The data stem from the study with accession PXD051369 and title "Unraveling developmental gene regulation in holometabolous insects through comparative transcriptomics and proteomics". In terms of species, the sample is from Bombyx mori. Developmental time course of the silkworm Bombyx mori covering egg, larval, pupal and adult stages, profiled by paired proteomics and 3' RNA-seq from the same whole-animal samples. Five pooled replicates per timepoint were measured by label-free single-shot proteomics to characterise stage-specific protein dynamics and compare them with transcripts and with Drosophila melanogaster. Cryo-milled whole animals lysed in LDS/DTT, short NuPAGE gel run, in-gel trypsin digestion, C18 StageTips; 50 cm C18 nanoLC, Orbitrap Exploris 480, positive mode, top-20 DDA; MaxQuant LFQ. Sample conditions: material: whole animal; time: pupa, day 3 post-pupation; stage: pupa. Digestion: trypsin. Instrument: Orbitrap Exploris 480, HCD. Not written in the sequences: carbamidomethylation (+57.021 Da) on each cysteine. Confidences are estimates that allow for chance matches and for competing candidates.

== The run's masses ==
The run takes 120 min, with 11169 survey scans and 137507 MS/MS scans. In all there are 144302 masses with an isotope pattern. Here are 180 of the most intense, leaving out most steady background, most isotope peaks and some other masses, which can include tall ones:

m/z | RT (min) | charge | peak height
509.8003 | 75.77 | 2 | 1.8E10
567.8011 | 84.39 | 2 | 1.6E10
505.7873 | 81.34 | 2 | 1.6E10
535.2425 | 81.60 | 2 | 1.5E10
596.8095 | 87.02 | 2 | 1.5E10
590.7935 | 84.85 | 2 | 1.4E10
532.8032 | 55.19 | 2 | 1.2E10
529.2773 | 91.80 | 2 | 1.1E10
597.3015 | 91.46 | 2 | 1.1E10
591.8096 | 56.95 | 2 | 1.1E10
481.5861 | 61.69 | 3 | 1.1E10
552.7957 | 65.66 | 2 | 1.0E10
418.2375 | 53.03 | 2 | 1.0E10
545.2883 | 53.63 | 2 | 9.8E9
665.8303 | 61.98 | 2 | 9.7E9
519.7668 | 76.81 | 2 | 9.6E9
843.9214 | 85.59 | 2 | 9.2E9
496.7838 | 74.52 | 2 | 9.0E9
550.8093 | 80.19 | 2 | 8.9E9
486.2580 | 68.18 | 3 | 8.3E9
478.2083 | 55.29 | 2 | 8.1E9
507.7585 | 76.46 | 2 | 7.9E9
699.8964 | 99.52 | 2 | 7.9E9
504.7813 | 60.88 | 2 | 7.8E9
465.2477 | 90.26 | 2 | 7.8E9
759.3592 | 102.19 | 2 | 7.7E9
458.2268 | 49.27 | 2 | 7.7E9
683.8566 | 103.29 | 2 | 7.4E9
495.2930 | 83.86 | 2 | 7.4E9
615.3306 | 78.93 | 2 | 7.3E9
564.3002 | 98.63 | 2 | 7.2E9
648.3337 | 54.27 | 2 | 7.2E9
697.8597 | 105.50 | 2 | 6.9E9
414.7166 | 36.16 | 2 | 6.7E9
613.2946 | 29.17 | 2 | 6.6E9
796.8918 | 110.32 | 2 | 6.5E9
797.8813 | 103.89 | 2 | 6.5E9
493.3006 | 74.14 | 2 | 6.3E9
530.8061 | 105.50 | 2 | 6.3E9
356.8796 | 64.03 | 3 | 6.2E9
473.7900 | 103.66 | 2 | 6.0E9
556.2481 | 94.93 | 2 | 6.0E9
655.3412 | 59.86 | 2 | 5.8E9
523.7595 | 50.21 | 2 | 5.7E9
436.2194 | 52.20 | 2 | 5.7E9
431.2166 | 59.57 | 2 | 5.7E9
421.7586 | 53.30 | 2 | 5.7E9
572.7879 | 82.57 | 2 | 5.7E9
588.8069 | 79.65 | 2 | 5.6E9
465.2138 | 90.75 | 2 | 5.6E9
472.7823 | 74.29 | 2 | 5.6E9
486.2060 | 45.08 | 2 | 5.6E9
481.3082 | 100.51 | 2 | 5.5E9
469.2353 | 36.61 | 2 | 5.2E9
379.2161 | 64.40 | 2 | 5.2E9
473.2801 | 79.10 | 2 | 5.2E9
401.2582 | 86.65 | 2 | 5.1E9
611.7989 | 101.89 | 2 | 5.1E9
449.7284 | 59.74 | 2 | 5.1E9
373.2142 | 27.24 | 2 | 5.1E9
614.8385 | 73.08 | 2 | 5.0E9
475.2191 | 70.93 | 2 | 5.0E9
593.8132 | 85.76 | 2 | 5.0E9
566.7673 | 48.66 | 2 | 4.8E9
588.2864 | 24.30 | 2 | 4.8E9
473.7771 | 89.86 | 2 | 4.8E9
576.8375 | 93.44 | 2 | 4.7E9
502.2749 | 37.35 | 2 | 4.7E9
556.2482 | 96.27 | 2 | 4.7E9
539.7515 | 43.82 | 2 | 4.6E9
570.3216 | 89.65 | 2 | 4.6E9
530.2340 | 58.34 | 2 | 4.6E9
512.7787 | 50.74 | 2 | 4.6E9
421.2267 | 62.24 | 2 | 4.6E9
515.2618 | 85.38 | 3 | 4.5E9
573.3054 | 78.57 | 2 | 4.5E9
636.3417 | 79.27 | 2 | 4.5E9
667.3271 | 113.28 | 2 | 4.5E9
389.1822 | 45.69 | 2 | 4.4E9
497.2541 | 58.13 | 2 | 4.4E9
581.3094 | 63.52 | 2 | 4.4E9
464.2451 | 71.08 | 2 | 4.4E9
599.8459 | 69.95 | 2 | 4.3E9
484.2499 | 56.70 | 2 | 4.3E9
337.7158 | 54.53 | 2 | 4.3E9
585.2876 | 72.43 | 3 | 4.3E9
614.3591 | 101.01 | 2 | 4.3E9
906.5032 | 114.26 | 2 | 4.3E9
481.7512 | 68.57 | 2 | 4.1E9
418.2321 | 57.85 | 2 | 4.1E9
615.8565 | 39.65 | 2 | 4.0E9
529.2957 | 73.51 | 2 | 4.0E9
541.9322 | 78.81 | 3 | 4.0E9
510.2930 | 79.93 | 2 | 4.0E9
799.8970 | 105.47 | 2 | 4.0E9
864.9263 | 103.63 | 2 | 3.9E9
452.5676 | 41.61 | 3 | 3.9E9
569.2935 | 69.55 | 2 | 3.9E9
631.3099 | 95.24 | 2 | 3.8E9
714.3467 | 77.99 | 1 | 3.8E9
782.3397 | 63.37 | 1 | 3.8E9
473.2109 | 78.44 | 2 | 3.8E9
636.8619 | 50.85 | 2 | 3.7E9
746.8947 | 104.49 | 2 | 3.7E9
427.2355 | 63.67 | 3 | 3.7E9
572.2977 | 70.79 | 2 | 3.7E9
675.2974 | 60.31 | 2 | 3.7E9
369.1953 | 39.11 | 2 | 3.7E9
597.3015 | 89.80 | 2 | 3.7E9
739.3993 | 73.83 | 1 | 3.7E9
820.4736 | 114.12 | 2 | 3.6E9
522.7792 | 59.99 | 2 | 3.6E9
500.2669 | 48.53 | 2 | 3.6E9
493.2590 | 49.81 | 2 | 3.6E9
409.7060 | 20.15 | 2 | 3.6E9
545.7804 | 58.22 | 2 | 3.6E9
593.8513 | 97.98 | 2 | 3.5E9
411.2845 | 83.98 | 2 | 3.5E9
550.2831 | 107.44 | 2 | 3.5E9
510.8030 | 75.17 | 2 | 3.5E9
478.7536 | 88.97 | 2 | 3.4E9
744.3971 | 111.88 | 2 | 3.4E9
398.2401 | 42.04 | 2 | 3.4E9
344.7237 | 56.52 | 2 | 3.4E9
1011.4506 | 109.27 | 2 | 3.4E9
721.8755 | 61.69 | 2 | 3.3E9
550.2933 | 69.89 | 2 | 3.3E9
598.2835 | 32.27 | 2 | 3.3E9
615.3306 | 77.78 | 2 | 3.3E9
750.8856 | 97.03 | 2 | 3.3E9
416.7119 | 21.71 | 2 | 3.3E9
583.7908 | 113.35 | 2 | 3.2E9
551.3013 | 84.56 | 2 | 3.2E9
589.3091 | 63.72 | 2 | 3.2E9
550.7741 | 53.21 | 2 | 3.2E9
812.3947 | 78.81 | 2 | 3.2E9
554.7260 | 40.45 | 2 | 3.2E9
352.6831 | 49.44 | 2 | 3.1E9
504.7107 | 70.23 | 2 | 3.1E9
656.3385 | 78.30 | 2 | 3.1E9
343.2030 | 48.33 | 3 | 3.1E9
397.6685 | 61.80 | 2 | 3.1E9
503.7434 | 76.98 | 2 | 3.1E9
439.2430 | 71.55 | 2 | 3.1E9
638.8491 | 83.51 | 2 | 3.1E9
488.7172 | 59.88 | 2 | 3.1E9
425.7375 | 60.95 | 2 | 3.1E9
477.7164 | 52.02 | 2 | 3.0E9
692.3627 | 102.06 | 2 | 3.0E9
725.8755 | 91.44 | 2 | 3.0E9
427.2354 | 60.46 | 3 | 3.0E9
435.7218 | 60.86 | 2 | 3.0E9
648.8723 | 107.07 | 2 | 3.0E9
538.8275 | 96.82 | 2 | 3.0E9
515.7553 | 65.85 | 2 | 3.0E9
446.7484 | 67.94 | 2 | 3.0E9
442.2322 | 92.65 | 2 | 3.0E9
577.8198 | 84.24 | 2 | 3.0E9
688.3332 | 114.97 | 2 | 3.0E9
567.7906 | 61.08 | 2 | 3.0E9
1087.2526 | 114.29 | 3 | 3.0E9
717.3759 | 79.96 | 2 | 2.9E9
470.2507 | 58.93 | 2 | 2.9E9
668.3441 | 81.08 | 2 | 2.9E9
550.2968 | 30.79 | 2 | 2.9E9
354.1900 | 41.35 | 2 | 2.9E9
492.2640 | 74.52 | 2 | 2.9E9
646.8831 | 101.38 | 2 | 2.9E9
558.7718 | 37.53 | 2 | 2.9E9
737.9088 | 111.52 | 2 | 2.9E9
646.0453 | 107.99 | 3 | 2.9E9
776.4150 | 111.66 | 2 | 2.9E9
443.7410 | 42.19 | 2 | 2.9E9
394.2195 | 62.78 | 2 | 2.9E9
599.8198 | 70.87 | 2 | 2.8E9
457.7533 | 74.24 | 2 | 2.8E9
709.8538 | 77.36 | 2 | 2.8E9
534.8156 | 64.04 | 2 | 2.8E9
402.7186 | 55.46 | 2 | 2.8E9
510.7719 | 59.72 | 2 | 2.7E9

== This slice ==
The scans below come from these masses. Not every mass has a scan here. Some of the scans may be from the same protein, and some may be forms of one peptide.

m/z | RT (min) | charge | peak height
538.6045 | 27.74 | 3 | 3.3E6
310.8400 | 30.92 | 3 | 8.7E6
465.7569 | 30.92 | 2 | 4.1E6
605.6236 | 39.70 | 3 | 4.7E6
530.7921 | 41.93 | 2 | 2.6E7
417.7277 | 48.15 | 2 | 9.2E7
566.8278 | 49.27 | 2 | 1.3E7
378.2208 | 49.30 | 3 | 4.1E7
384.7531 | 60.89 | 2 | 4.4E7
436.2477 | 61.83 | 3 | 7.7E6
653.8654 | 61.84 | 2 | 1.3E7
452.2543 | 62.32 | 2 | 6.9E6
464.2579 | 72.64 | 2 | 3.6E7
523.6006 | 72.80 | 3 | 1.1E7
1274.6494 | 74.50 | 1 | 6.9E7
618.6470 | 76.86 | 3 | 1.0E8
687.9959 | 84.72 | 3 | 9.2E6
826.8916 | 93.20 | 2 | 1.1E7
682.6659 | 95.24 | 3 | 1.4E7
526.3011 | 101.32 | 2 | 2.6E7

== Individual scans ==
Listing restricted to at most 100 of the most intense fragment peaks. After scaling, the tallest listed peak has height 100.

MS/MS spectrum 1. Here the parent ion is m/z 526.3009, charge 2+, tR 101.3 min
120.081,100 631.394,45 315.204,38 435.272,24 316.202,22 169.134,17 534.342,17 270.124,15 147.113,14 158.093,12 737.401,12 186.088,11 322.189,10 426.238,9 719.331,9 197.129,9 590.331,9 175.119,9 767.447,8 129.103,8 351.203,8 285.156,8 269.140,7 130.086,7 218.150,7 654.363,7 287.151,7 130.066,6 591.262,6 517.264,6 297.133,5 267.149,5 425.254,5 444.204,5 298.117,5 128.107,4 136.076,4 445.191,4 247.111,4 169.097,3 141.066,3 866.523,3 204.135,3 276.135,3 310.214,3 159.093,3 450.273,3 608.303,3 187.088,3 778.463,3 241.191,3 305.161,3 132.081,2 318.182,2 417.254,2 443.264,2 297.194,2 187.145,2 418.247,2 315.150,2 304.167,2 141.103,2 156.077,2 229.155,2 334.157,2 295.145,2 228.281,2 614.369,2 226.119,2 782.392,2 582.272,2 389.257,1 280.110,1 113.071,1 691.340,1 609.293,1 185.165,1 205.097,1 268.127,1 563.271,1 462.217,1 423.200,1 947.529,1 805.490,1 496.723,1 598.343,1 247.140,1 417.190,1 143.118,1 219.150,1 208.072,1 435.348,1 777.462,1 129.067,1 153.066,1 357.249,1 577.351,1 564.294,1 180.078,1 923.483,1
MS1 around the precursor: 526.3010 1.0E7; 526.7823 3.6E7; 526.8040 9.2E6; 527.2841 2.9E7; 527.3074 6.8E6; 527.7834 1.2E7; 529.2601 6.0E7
Proposed sequence: NAVLGFVFGK [99%]
From: Uncharacterized protein (A0A8R2AQH0)
Marked peaks: 147.113 is y1 +K; 204.135 is y2 +G; 351.203 is y3 +F; 450.273 is y4 +V; 654.363 is y6 +GF; 767.447 is y7 +L; 866.523 is y8 +V; 186.088 is b2 +NA; 285.156 is b3 +V; 129.103 is y1-H2O; 130.086 is y1-NH3; 267.149 is b3-H2O; 268.127 is b3-NH3; 158.093 is a2; 304.167 is int. GFV; 318.182 is int. LGF; 417.254 is int. VLGF; 120.081 is imm F

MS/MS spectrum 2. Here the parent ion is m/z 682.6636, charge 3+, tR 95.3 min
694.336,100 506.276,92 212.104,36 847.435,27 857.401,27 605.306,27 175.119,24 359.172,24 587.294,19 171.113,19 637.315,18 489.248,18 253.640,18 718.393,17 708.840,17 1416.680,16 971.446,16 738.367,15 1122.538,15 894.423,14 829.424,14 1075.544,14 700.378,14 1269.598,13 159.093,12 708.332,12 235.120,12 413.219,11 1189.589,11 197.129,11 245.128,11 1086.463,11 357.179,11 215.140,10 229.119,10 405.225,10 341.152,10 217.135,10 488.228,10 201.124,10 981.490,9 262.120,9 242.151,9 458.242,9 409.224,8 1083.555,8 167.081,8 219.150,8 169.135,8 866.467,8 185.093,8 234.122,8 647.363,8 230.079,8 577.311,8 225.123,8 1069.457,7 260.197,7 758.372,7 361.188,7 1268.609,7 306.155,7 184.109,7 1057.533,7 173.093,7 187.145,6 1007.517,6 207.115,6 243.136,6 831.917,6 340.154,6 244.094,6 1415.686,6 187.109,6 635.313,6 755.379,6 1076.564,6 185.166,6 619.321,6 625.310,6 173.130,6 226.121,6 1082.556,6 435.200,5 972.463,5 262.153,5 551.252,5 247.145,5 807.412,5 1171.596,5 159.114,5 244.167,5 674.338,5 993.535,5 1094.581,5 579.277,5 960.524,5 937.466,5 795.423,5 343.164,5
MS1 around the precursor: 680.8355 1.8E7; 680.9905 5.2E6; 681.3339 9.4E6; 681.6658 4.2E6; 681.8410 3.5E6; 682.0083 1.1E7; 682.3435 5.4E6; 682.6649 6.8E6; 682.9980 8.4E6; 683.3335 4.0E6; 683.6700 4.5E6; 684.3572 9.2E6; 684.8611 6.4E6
Proposed sequence: EAPHAVIELDNYGMPFSR [99%]
From: Succinate dehydrogenase [ubiquinone] flavoprotein subunit, mitochondrial (101735811, A0A8R1WKJ3)
Marked peaks: 175.119 is y1 +R; 262.153 is y2 +S; 409.224 is y3 +F; 506.276 is y4 +P; 253.640 is y4(2+); 637.315 is y5 +M; 694.336 is y6 +G; 857.401 is y7 +Y; 971.446 is y8 +N; 1086.463 is y9 +D; 435.200 is b4; 605.306 is b6 +AV; 718.393 is b7 +I; 847.435 is b8 +E; 960.524 is b9 +L; 1075.544 is b10 +D; 1189.589 is b11 +N; 245.128 is y2-NH3; 489.248 is y4-NH3; 488.228 is b5-H2O; 587.294 is b6-H2O; 700.378 is b7-H2O; 829.424 is b8-H2O; 1057.533 is b10-H2O; 173.093 is a2; 577.311 is a6; 171.113 is int. AV; 201.124 is int. LD-CO; 215.140 is int. IE-CO; 225.123 is int. IE-H2O; 229.119 is int. LD; 230.079 is int. DN; 235.120 is int. PH; 243.136 is int. IE; 306.155 is int. APH; 343.164 is int. LDN; 405.225 is int. PHAV

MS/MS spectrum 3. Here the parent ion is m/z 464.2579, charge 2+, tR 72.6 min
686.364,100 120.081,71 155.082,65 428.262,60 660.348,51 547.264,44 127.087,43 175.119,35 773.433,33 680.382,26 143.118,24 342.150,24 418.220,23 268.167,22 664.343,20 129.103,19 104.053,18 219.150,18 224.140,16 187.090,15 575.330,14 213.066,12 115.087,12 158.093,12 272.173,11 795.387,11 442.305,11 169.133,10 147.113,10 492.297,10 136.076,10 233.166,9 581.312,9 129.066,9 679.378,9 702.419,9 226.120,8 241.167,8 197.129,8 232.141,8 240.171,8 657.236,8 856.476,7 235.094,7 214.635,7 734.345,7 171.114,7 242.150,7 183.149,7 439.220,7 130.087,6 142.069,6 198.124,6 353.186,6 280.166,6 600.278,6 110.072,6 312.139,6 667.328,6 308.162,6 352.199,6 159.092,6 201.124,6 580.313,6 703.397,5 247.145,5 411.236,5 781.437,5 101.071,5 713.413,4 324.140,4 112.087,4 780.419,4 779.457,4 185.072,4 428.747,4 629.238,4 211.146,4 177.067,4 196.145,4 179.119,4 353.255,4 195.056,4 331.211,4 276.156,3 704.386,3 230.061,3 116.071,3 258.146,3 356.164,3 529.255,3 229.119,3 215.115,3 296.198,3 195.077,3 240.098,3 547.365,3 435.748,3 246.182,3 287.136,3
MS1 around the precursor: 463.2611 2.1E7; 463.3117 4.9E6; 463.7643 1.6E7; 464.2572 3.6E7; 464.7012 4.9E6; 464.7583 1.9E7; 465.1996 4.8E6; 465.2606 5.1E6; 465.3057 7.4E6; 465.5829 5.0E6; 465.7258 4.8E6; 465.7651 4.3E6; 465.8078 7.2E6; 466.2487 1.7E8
Proposed sequence: GPLIEGWR [98%]
From: Cytoplasmic phosphatidylinositol transfer protein 1 (A0A8R2AKY4)
Marked peaks: 175.119 is y1 +R; 418.220 is y3 +GW; 547.264 is y4 +E; 660.348 is y5 +I; 773.433 is y6 +L; 435.748 is y7(2+) +P; 155.082 is b2 +GP; 268.167 is b3 +L; 158.093 is y1-NH3; 529.255 is y4-H2O; 127.087 is a2; 240.171 is a3; 112.087 is imm R-NH3; 159.092 is imm W

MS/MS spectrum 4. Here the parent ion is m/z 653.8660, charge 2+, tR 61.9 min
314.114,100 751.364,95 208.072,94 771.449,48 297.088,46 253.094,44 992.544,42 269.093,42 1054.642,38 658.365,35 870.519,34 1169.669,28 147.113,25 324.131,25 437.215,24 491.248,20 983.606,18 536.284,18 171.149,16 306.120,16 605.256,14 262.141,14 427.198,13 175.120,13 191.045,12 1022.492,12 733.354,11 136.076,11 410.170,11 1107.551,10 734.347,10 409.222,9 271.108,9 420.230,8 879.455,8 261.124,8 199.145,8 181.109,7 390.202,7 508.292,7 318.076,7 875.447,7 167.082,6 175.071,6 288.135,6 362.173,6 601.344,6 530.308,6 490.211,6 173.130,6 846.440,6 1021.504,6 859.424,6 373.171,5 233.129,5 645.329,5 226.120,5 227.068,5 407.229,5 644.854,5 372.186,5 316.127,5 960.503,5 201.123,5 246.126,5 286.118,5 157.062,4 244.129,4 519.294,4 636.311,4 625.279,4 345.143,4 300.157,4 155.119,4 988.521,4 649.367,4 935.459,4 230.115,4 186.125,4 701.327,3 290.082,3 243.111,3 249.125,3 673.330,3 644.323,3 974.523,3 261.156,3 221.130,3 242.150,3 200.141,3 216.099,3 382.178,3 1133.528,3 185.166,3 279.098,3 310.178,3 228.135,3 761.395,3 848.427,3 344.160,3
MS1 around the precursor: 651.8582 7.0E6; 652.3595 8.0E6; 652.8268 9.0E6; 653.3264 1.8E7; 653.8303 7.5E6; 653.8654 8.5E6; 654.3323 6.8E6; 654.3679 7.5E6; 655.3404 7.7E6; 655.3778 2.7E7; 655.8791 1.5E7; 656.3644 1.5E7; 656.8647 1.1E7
Proposed sequence: HDALVIGAGGAGLR [99%]
From: Succinate dehydrogenase [ubiquinone] flavoprotein subunit, mitochondrial (101735811, A0A8R1WKJ3)
Marked peaks: 175.120 is y1 +R; 530.308 is y6; 601.344 is y7 +A; 658.365 is y8 +G; 771.449 is y9 +I; 870.519 is y10 +V; 983.606 is y11 +L; 1054.642 is y12 +A; 1169.669 is y13 +D; 253.094 is b2 +HD; 324.131 is b3 +A; 437.215 is b4 +L; 536.284 is b5 +V; 649.367 is b6 +I; 306.120 is b3-H2O; 409.222 is a4; 508.292 is a5; 242.150 is int. IGA; 243.111 is int. GAGG; 300.157 is int. DAL

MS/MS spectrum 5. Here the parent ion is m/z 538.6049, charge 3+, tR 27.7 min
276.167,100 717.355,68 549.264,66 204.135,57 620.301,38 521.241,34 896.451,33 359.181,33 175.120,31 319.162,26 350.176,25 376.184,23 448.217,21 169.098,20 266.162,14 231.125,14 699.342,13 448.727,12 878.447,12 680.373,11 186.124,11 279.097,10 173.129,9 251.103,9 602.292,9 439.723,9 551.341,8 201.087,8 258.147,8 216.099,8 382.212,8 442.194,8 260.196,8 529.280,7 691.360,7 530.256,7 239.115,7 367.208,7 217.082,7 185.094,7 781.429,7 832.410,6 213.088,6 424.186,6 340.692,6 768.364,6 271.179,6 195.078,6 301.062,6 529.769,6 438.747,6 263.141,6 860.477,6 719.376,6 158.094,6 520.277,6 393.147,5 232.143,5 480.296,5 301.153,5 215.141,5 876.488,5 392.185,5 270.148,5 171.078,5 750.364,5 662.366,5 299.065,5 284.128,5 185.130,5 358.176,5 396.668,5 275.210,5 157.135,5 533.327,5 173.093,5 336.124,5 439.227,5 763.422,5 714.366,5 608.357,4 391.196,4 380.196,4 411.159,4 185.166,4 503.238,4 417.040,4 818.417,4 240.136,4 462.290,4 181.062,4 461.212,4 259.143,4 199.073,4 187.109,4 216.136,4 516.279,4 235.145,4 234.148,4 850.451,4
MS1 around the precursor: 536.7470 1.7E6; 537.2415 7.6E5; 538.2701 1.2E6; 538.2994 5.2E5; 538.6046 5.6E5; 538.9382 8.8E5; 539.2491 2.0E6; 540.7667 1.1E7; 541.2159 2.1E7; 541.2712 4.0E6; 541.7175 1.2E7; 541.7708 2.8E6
Proposed sequence: KHTLAETDPATGDTR at M+1 [99%]
From: Succinate dehydrogenase [ubiquinone] flavoprotein subunit, mitochondrial (101735811, A0A8R1WKJ3)
Marked peaks: 175.120 is y1 +R; 276.167 is y2 +T; 391.196 is y3 +D; 448.217 is y4 +G; 549.264 is y5 +T; 620.301 is y6 +A; 717.355 is y7 +P; 359.181 is y7(2+); 266.162 is b2 +KH; 367.208 is b3 +T; 480.296 is b4 +L; 680.373 is b6 +AE; 340.692 is b6(2+); 781.429 is b7 +T; 896.451 is b8 +D; 448.727 is b8(2+); 158.094 is y1-NH3; 259.143 is y2-NH3; 216.099 is y4-NH3(2+); 602.292 is y6-H2O; 699.342 is y7-H2O; 462.290 is b4-H2O; 533.327 is b5-H2O; 662.366 is b6-H2O; 763.422 is b7-H2O; 382.212 is b7-H2O(2+); 878.447 is b8-H2O; 439.723 is b8-H2O(2+); 157.135 is int. LA-CO; 169.098 is int. PA; 173.093 is int. AT; 185.094 is int. DP-CO; 185.130 is int. LA; 199.073 is int. TD-H2O; 201.087 is int. AE; 213.088 is int. DP; 215.141 is int. TL; 217.082 is int. TD; 239.115 is int. HT; 270.148 is int. PAT; 442.194 is int. PATGD

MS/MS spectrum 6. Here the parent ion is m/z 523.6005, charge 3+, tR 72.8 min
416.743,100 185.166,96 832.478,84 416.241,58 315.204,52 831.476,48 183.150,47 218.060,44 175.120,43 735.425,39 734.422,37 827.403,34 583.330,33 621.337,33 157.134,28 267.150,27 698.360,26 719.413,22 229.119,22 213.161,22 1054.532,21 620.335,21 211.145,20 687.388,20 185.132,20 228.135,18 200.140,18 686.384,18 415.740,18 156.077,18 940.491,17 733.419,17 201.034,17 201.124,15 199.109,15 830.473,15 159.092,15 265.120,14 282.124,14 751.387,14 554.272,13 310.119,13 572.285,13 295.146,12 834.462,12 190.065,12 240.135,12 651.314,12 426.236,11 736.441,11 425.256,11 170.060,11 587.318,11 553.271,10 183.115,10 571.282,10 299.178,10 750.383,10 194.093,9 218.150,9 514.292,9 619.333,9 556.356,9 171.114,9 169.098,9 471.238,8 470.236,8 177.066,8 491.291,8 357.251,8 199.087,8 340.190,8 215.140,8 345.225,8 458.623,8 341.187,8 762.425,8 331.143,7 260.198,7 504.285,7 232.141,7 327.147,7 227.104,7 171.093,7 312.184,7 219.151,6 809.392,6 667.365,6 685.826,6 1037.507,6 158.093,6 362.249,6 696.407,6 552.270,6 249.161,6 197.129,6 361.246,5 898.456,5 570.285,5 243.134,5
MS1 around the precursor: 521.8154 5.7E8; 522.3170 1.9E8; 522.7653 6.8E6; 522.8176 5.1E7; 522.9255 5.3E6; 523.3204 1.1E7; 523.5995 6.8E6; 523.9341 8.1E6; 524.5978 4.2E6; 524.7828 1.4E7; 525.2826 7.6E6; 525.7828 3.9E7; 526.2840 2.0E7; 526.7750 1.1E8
Proposed sequence: GCIAINLEDGTLHR [99%]
From: Succinate dehydrogenase [ubiquinone] flavoprotein subunit, mitochondrial (101735811, A0A8R1WKJ3)
Marked peaks: 175.120 is y1 +R; 583.330 is y5; 698.360 is y6 +D; 827.403 is y7 +E; 940.491 is y8 +L; 1054.532 is y9 +N; 218.060 is b2 +GC; 331.143 is b3 +I; 158.093 is y1-NH3; 809.392 is y7-H2O; 1037.507 is y9-NH3; 667.365 is y12-H2O(2+); 190.065 is a2

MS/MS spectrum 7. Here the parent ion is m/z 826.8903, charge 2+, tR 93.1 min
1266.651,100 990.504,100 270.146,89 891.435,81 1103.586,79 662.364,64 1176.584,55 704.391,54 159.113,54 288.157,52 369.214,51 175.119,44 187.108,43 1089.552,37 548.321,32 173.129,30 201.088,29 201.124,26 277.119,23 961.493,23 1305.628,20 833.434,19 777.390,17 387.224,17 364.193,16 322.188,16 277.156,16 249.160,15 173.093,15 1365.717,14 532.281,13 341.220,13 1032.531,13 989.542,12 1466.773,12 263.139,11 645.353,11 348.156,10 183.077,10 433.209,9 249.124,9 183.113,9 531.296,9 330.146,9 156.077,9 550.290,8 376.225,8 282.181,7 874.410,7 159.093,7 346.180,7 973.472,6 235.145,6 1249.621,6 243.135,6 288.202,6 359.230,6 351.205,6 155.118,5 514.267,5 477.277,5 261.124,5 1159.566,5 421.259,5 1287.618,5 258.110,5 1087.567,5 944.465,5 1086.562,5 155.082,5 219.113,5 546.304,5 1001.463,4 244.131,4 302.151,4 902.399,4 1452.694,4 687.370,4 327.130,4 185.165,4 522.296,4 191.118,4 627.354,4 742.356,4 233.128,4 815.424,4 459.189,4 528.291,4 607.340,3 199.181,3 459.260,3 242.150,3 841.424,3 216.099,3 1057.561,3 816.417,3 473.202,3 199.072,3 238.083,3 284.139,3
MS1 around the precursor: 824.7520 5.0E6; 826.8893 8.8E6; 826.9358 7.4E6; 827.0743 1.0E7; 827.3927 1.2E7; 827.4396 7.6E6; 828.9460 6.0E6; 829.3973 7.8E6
Proposed sequence: EAFESGAQEPWVFR [99%]
From: protein O-GlcNAcase (A0A8R2MAH1)
Marked peaks: 175.119 is y1 +R; 322.188 is y2 +F; 421.259 is y3 +V; 607.340 is y4 +W; 704.391 is y5 +P; 833.434 is y6 +E; 961.493 is y7 +Q; 1032.531 is y8 +A; 1089.552 is y9 +G; 1176.584 is y10 +S; 1305.628 is y11 +E; 1452.694 is y12 +F; 201.088 is b2 +EA; 348.156 is b3 +F; 687.370 is y5-NH3; 815.424 is y6-H2O; 944.465 is y7-NH3; 1159.566 is y10-NH3; 1287.618 is y11-H2O; 183.077 is b2-H2O; 330.146 is b3-H2O; 459.189 is b4-H2O; 173.093 is a2; 216.099 is int. SGA; 159.093 is imm W
Further peaks fit a co-eluting peptide: SVTVYLVNDNPYIR (2+, m/z 826.94): 187.108 is b2; 288.157 is b3; 288.202 is y2; 387.224 is b4; 548.321 is y4; 550.290 is b5; 662.364 is y5; 777.390 is y6; 891.435 is y7; 990.504 is y8; 1103.586 is y9; 1266.651 is y10; 1365.717 is y11; 1466.773 is y12

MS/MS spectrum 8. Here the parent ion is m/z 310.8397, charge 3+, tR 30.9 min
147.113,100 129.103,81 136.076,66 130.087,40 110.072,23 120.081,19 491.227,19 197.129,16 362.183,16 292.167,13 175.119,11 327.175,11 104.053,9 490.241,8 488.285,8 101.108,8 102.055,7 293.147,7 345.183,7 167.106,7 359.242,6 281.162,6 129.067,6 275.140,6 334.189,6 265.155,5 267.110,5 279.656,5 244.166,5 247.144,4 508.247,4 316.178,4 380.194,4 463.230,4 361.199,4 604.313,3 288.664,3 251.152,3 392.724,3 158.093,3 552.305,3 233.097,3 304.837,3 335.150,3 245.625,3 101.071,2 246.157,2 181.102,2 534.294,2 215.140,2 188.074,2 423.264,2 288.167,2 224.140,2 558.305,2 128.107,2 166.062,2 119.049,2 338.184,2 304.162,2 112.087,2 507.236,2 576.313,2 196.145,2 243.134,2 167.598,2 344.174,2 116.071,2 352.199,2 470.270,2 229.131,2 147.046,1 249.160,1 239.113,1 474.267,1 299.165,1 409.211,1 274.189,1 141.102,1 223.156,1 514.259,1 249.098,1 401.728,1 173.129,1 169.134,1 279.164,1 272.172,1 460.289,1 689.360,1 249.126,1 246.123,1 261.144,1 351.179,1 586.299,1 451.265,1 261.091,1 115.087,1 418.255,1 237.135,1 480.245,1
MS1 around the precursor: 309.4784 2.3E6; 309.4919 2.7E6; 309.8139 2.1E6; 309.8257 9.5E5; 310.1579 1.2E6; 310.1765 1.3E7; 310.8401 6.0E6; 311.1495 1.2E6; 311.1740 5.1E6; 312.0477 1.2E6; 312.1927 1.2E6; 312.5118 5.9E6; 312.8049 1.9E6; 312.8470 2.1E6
Proposed sequence: QIHEIYK [98%]
From: Succinate dehydrogenase [ubiquinone] flavoprotein subunit, mitochondrial (101735811, A0A8R1WKJ3)
Marked peaks: 147.113 is y1 +K; 423.264 is y3 +IY; 552.305 is y4 +E; 689.360 is y5 +H; 345.183 is y5(2+); 401.728 is y6(2+) +I; 508.247 is b4; 129.103 is y1-H2O; 130.087 is y1-NH3; 292.167 is y2-H2O; 293.147 is y2-NH3; 534.294 is y4-H2O; 392.724 is y6-H2O(2+); 224.140 is b2-H2O; 361.199 is b3-H2O; 362.183 is b3-NH3; 181.102 is b3-H2O(2+); 490.241 is b4-H2O; 491.227 is b4-NH3; 245.625 is b4-H2O(2+); 604.313 is b5-NH3; 101.071 is a1; 304.837 is parent-H2O(3+); 215.140 is int. EI-CO; 223.156 is int. IH-CO; 239.113 is int. HE-CO; 243.134 is int. EI; 249.098 is int. HE-H2O; 251.152 is int. IH; 267.110 is int. HE; 380.194 is int. IHE; 101.108 is imm K; 102.055 is imm E; 110.072 is imm H; 136.076 is imm Y

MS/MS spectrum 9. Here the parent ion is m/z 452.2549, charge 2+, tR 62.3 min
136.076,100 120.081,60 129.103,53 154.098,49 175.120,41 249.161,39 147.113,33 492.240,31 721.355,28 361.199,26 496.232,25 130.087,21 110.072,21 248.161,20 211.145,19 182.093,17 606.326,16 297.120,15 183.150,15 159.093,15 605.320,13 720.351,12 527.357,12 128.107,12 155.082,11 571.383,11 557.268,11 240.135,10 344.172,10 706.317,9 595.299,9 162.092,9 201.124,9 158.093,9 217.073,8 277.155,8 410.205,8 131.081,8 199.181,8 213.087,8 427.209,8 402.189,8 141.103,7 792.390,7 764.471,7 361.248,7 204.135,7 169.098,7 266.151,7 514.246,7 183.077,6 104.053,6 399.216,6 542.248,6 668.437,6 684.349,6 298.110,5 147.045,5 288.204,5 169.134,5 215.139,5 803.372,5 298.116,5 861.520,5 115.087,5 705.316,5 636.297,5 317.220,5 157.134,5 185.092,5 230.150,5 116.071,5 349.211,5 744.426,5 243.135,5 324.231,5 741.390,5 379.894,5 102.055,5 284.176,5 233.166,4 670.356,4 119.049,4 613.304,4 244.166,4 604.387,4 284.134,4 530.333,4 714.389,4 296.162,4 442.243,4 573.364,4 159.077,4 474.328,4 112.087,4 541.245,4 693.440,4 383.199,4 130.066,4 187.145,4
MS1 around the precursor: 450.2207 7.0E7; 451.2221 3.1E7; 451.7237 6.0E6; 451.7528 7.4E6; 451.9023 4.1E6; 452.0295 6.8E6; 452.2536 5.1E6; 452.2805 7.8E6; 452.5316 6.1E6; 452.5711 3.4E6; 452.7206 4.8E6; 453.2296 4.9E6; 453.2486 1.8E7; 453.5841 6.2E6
Proposed sequence: no peptide assigned

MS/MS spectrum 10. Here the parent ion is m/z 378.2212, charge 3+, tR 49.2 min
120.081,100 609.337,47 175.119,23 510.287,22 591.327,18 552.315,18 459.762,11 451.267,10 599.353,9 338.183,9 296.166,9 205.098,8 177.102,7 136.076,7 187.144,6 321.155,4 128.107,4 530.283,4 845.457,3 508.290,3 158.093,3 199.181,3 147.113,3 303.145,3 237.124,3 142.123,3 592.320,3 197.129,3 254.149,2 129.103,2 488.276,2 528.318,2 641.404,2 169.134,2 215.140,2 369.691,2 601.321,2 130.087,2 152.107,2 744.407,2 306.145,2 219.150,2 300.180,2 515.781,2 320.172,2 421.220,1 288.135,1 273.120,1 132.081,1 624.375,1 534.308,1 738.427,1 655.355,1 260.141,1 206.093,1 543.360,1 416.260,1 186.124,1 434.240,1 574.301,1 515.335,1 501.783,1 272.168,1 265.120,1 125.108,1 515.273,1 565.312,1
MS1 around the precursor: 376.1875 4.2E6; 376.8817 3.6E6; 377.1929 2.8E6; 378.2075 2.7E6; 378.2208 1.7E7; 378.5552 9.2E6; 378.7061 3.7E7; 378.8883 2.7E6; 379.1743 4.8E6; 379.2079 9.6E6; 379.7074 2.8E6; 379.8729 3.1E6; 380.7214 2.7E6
Proposed sequence: LTYRPVIDR [99%]
From: Succinate dehydrogenase [ubiquinone] flavoprotein subunit, mitochondrial (101735811, A0A8R1WKJ3)
Marked peaks: 175.119 is y1 +R; 599.353 is y5; 300.180 is y5(2+); 459.762 is y7(2+) +YR; 510.287 is y8(2+) +T; 215.140 is b2 +LT; 534.308 is b4 +YR; 158.093 is y1-NH3; 273.120 is y2-NH3; 738.427 is y6-NH3; 197.129 is b2-H2O; 187.144 is a2; 421.220 is int. TYR; 136.076 is imm Y

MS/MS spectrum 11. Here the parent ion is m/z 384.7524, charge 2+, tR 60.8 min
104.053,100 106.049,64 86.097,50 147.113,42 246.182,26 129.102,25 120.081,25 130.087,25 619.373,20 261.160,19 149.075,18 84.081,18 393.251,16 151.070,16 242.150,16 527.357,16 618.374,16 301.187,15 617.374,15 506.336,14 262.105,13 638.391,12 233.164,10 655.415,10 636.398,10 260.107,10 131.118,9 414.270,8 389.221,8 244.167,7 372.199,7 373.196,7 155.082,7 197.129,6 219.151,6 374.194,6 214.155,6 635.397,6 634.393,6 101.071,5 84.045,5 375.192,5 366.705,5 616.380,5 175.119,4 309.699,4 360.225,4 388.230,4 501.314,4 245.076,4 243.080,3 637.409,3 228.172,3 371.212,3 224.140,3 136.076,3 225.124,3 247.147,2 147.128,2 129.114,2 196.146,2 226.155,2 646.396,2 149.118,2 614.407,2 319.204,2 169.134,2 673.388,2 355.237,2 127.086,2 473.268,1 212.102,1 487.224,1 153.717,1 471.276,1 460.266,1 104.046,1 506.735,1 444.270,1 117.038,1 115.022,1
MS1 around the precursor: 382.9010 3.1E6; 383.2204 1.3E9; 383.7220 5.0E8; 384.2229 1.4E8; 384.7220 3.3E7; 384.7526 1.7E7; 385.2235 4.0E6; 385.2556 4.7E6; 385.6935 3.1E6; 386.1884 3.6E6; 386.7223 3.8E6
Proposed sequence: LQLLGPK [99%]
From: Uncharacterized protein (A0A8R2AQH0)
Marked peaks: 147.113 is y1 +K; 244.167 is y2 +P; 301.187 is y3 +G; 414.270 is y4 +L; 527.357 is y5 +L; 655.415 is y6 +Q; 242.150 is b2 +LQ; 355.237 is b3 +L; 129.102 is y1-H2O; 130.087 is y1-NH3; 226.155 is y2-H2O; 638.391 is y6-NH3; 224.140 is b2-H2O; 225.124 is b2-NH3; 214.155 is a2; 84.045 is imm Q-NH3; 84.081 is imm K-NH3; 86.097 is imm L/I; 101.071 is imm Q

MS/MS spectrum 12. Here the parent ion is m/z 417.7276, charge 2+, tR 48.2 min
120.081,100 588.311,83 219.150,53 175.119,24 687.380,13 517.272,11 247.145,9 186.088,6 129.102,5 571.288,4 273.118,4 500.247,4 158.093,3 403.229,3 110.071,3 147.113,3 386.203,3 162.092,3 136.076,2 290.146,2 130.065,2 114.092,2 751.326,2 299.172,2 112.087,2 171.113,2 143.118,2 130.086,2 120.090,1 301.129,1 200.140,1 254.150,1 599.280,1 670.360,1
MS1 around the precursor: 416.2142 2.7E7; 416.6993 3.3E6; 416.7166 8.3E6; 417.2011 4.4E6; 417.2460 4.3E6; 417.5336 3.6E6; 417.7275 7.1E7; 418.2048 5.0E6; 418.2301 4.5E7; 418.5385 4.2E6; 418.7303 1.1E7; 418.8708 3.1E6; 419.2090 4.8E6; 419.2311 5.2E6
Proposed sequence: FVANLDR [99%]
From: Uncharacterized protein (A0A8R2AQH0)
Marked peaks: 175.119 is y1 +R; 290.146 is y2 +D; 403.229 is y3 +L; 517.272 is y4 +N; 588.311 is y5 +A; 687.380 is y6 +V; 247.145 is b2 +FV; 158.093 is y1-NH3; 273.118 is y2-NH3; 386.203 is y3-NH3; 500.247 is y4-NH3; 571.288 is y5-NH3; 219.150 is a2; 143.118 is int. VA-CO; 171.113 is int. VA; 186.088 is int. AN; 299.172 is int. ANL; 112.087 is imm R-NH3; 120.081 is imm F

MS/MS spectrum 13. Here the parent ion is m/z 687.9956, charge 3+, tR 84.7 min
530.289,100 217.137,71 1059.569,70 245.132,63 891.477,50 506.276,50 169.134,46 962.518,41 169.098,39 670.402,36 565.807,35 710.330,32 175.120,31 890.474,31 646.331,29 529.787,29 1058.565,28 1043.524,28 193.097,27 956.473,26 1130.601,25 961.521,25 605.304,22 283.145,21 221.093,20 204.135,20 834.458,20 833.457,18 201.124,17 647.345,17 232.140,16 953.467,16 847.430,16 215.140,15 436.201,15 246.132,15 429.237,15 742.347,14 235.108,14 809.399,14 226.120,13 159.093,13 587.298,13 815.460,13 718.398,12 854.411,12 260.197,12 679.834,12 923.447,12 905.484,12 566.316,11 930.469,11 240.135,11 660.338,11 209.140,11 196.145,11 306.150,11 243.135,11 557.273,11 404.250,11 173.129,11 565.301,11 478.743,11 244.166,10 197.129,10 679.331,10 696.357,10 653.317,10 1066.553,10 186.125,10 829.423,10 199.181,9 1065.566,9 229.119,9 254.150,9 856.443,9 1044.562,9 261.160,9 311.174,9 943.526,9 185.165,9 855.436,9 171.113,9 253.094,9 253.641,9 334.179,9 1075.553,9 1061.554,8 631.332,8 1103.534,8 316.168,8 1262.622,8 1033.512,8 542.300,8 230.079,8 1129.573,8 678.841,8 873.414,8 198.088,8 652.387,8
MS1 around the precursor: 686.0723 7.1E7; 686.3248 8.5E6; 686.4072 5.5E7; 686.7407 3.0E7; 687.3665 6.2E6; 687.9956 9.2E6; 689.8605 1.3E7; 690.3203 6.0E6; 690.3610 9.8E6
Relative to scan 2, the neutral mass is about 16.00 Da heavier. Recurring here: that scan's b6, b7, b8, b10, y1, y4 and y4(2+). Shifted by that mass: that scan's y5 to 653.317, y6 to 710.330.
Proposed sequence: EAPHAVIELDNYGM(+15.99)PFSR [90%]
From: Succinate dehydrogenase [ubiquinone] flavoprotein subunit, mitochondrial (101735811, A0A8R1WKJ3)
Marked peaks: 175.120 is y1 +R; 506.276 is y4 +PFS; 253.641 is y4(2+); 653.317 is y5 +M(+15.99); 710.330 is y6 +G; 605.304 is b6; 718.398 is b7 +I; 847.430 is b8 +E; 1075.553 is b10 +LD; 646.331 is y6-CH4SO; 809.399 is y7-CH4SO; 923.447 is y8-CH4SO; 587.298 is b6-H2O; 829.423 is b8-H2O
Further peaks fit a co-eluting peptide: LMAPAGPNAFSLGK (2+, m/z 687.37): 204.135 is y2; 245.132 is b2; 316.168 is b3; 404.250 is y4; 833.457 is y8; 890.474 is y9; 961.521 is y10; 1058.565 is y11

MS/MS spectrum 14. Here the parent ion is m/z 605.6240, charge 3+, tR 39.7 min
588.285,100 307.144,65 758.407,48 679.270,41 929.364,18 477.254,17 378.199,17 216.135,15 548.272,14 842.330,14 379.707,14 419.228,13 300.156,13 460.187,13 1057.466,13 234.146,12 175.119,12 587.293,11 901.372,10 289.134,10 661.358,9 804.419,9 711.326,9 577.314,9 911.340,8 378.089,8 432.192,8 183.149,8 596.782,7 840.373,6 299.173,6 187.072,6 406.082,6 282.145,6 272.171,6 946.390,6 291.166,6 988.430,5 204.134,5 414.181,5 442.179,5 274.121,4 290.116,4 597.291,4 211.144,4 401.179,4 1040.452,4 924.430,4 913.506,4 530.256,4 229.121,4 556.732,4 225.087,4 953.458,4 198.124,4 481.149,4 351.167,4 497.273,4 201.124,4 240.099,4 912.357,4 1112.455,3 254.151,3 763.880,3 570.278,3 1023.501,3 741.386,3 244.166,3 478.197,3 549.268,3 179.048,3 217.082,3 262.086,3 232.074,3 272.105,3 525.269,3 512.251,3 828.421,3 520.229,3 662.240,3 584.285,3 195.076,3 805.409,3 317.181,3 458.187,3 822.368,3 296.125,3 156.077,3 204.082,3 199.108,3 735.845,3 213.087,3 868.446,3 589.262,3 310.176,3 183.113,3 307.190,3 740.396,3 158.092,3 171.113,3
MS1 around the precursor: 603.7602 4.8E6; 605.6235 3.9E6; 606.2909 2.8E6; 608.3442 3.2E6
Proposed sequence: RDEYDYSKPLEGQSK [99%]
From: Succinate dehydrogenase [ubiquinone] flavoprotein subunit, mitochondrial (101735811, A0A8R1WKJ3)
Marked peaks: 234.146 is y2 +SK; 419.228 is y4 +GQ; 548.272 is y5 +E; 661.358 is y6 +L; 758.407 is y7 +P; 379.707 is y7(2+); 401.179 is b3 +RDE; 679.270 is b5 +YD; 842.330 is b6 +Y; 929.364 is b7 +S; 1057.466 is b8 +K; 216.135 is y2-H2O; 530.256 is y5-H2O; 740.396 is y7-H2O; 741.386 is y7-NH3; 662.240 is b5-NH3; 911.340 is b7-H2O; 1040.452 is b8-NH3; 520.229 is b8-H2O(2+); 901.372 is a7; 282.145 is int. LEG-H2O; 300.156 is int. LEG; 525.269 is int. PLEGQ

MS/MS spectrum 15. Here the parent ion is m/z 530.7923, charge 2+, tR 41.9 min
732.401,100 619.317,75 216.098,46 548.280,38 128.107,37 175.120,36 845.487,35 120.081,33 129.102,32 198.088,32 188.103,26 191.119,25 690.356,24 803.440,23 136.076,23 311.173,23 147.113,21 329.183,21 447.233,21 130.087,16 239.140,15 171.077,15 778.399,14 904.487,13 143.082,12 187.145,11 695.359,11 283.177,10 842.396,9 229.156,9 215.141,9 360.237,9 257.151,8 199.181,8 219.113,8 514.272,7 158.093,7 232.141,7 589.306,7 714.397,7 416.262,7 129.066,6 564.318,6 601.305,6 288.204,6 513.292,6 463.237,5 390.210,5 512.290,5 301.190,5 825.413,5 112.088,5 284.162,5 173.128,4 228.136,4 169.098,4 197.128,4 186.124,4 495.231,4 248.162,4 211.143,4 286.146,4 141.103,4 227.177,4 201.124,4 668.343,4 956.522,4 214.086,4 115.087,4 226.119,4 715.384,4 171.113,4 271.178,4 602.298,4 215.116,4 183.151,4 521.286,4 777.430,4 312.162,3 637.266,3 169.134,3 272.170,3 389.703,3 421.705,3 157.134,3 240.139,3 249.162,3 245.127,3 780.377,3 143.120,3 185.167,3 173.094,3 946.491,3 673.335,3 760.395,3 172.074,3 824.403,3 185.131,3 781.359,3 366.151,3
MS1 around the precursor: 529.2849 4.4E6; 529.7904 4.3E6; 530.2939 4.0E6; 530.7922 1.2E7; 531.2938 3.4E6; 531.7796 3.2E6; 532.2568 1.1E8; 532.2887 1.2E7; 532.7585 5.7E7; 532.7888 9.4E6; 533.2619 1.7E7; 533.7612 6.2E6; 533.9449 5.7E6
Proposed sequence: NTILATGGTGR [99%]
From: Succinate dehydrogenase [ubiquinone] flavoprotein subunit, mitochondrial (101735811, A0A8R1WKJ3)
Marked peaks: 175.120 is y1 +R; 232.141 is y2 +G; 390.210 is y4 +GT; 447.233 is y5 +G; 548.280 is y6 +T; 619.317 is y7 +A; 732.401 is y8 +L; 845.487 is y9 +I; 216.098 is b2 +NT; 329.183 is b3 +I; 158.093 is y1-NH3; 215.116 is y2-NH3; 601.305 is y7-H2O; 714.397 is y8-H2O; 198.088 is b2-H2O; 311.173 is b3-H2O; 188.103 is a2; 301.190 is a3; 157.134 is int. LA-CO; 173.094 is int. AT; 185.131 is int. LA; 187.145 is int. TI-CO; 197.128 is int. TI-H2O; 199.181 is int. IL-CO; 215.141 is int. TI; 227.177 is int. IL; 112.088 is imm R-NH3

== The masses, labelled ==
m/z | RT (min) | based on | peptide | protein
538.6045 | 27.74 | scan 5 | KHTLAETDPATGDTR at M+1 | Succinate dehydrogenase [ubiquinone] flavoprotein subunit, mitochondrial (A0A8R1WKJ3)
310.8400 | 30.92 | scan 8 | QIHEIYK | Succinate dehydrogenase [ubiquinone] flavoprotein subunit, mitochondrial (A0A8R1WKJ3)
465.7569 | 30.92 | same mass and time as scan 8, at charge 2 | QIHEIYK | Succinate dehydrogenase [ubiquinone] flavoprotein subunit, mitochondrial (A0A8R1WKJ3)
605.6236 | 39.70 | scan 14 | RDEYDYSKPLEGQSK | Succinate dehydrogenase [ubiquinone] flavoprotein subunit, mitochondrial (A0A8R1WKJ3)
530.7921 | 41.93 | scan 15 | NTILATGGTGR | Succinate dehydrogenase [ubiquinone] flavoprotein subunit, mitochondrial (A0A8R1WKJ3)
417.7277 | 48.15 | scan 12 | FVANLDR | Uncharacterized protein (A0A8R2AQH0)
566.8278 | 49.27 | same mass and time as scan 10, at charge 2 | LTYRPVIDR | Succinate dehydrogenase [ubiquinone] flavoprotein subunit, mitochondrial (A0A8R1WKJ3)
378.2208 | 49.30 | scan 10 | LTYRPVIDR | Succinate dehydrogenase [ubiquinone] flavoprotein subunit, mitochondrial (A0A8R1WKJ3)
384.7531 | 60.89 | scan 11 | LQLLGPK | Uncharacterized protein (A0A8R2AQH0)
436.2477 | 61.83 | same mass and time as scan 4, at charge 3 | HDALVIGAGGAGLR | Succinate dehydrogenase [ubiquinone] flavoprotein subunit, mitochondrial (A0A8R1WKJ3)
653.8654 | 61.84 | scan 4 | HDALVIGAGGAGLR | Succinate dehydrogenase [ubiquinone] flavoprotein subunit, mitochondrial (A0A8R1WKJ3)
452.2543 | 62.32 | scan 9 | no label | -
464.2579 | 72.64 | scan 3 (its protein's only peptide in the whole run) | GPLIEGWR | Cytoplasmic phosphatidylinositol transfer protein 1 (A0A8R2AKY4) (rests on one peptide)
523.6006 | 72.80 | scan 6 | GCIAINLEDGTLHR | Succinate dehydrogenase [ubiquinone] flavoprotein subunit, mitochondrial (A0A8R1WKJ3)
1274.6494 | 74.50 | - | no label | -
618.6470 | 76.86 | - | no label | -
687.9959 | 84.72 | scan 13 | EAPHAVIELDNYGM(+15.99)PFSR | Succinate dehydrogenase [ubiquinone] flavoprotein subunit, mitochondrial (A0A8R1WKJ3)
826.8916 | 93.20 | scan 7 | EAFESGAQEPWVFR | protein O-GlcNAcase (A0A8R2MAH1)
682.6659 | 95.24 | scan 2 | EAPHAVIELDNYGMPFSR | Succinate dehydrogenase [ubiquinone] flavoprotein subunit, mitochondrial (A0A8R1WKJ3)
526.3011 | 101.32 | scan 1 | NAVLGFVFGK | Uncharacterized protein (A0A8R2AQH0)

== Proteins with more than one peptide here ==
- Scans 1, 11 and 12: 3 peptides of Uncharacterized protein (A0A8R2AQH0). These scans cover residues 64-73, 84-90 and 124-130 of its 190 residues.
- Scans 2, 4, 5, 6, 8, 10, 13, 14 and 15: 8 peptides of Succinate dehydrogenase [ubiquinone] flavoprotein subunit, mitochondrial (101735811, A0A8R1WKJ3). These scans cover residues 53-66, 136-153, 224-237, 242-252, 529-535, 592-606 and 615-638 of its 655 residues.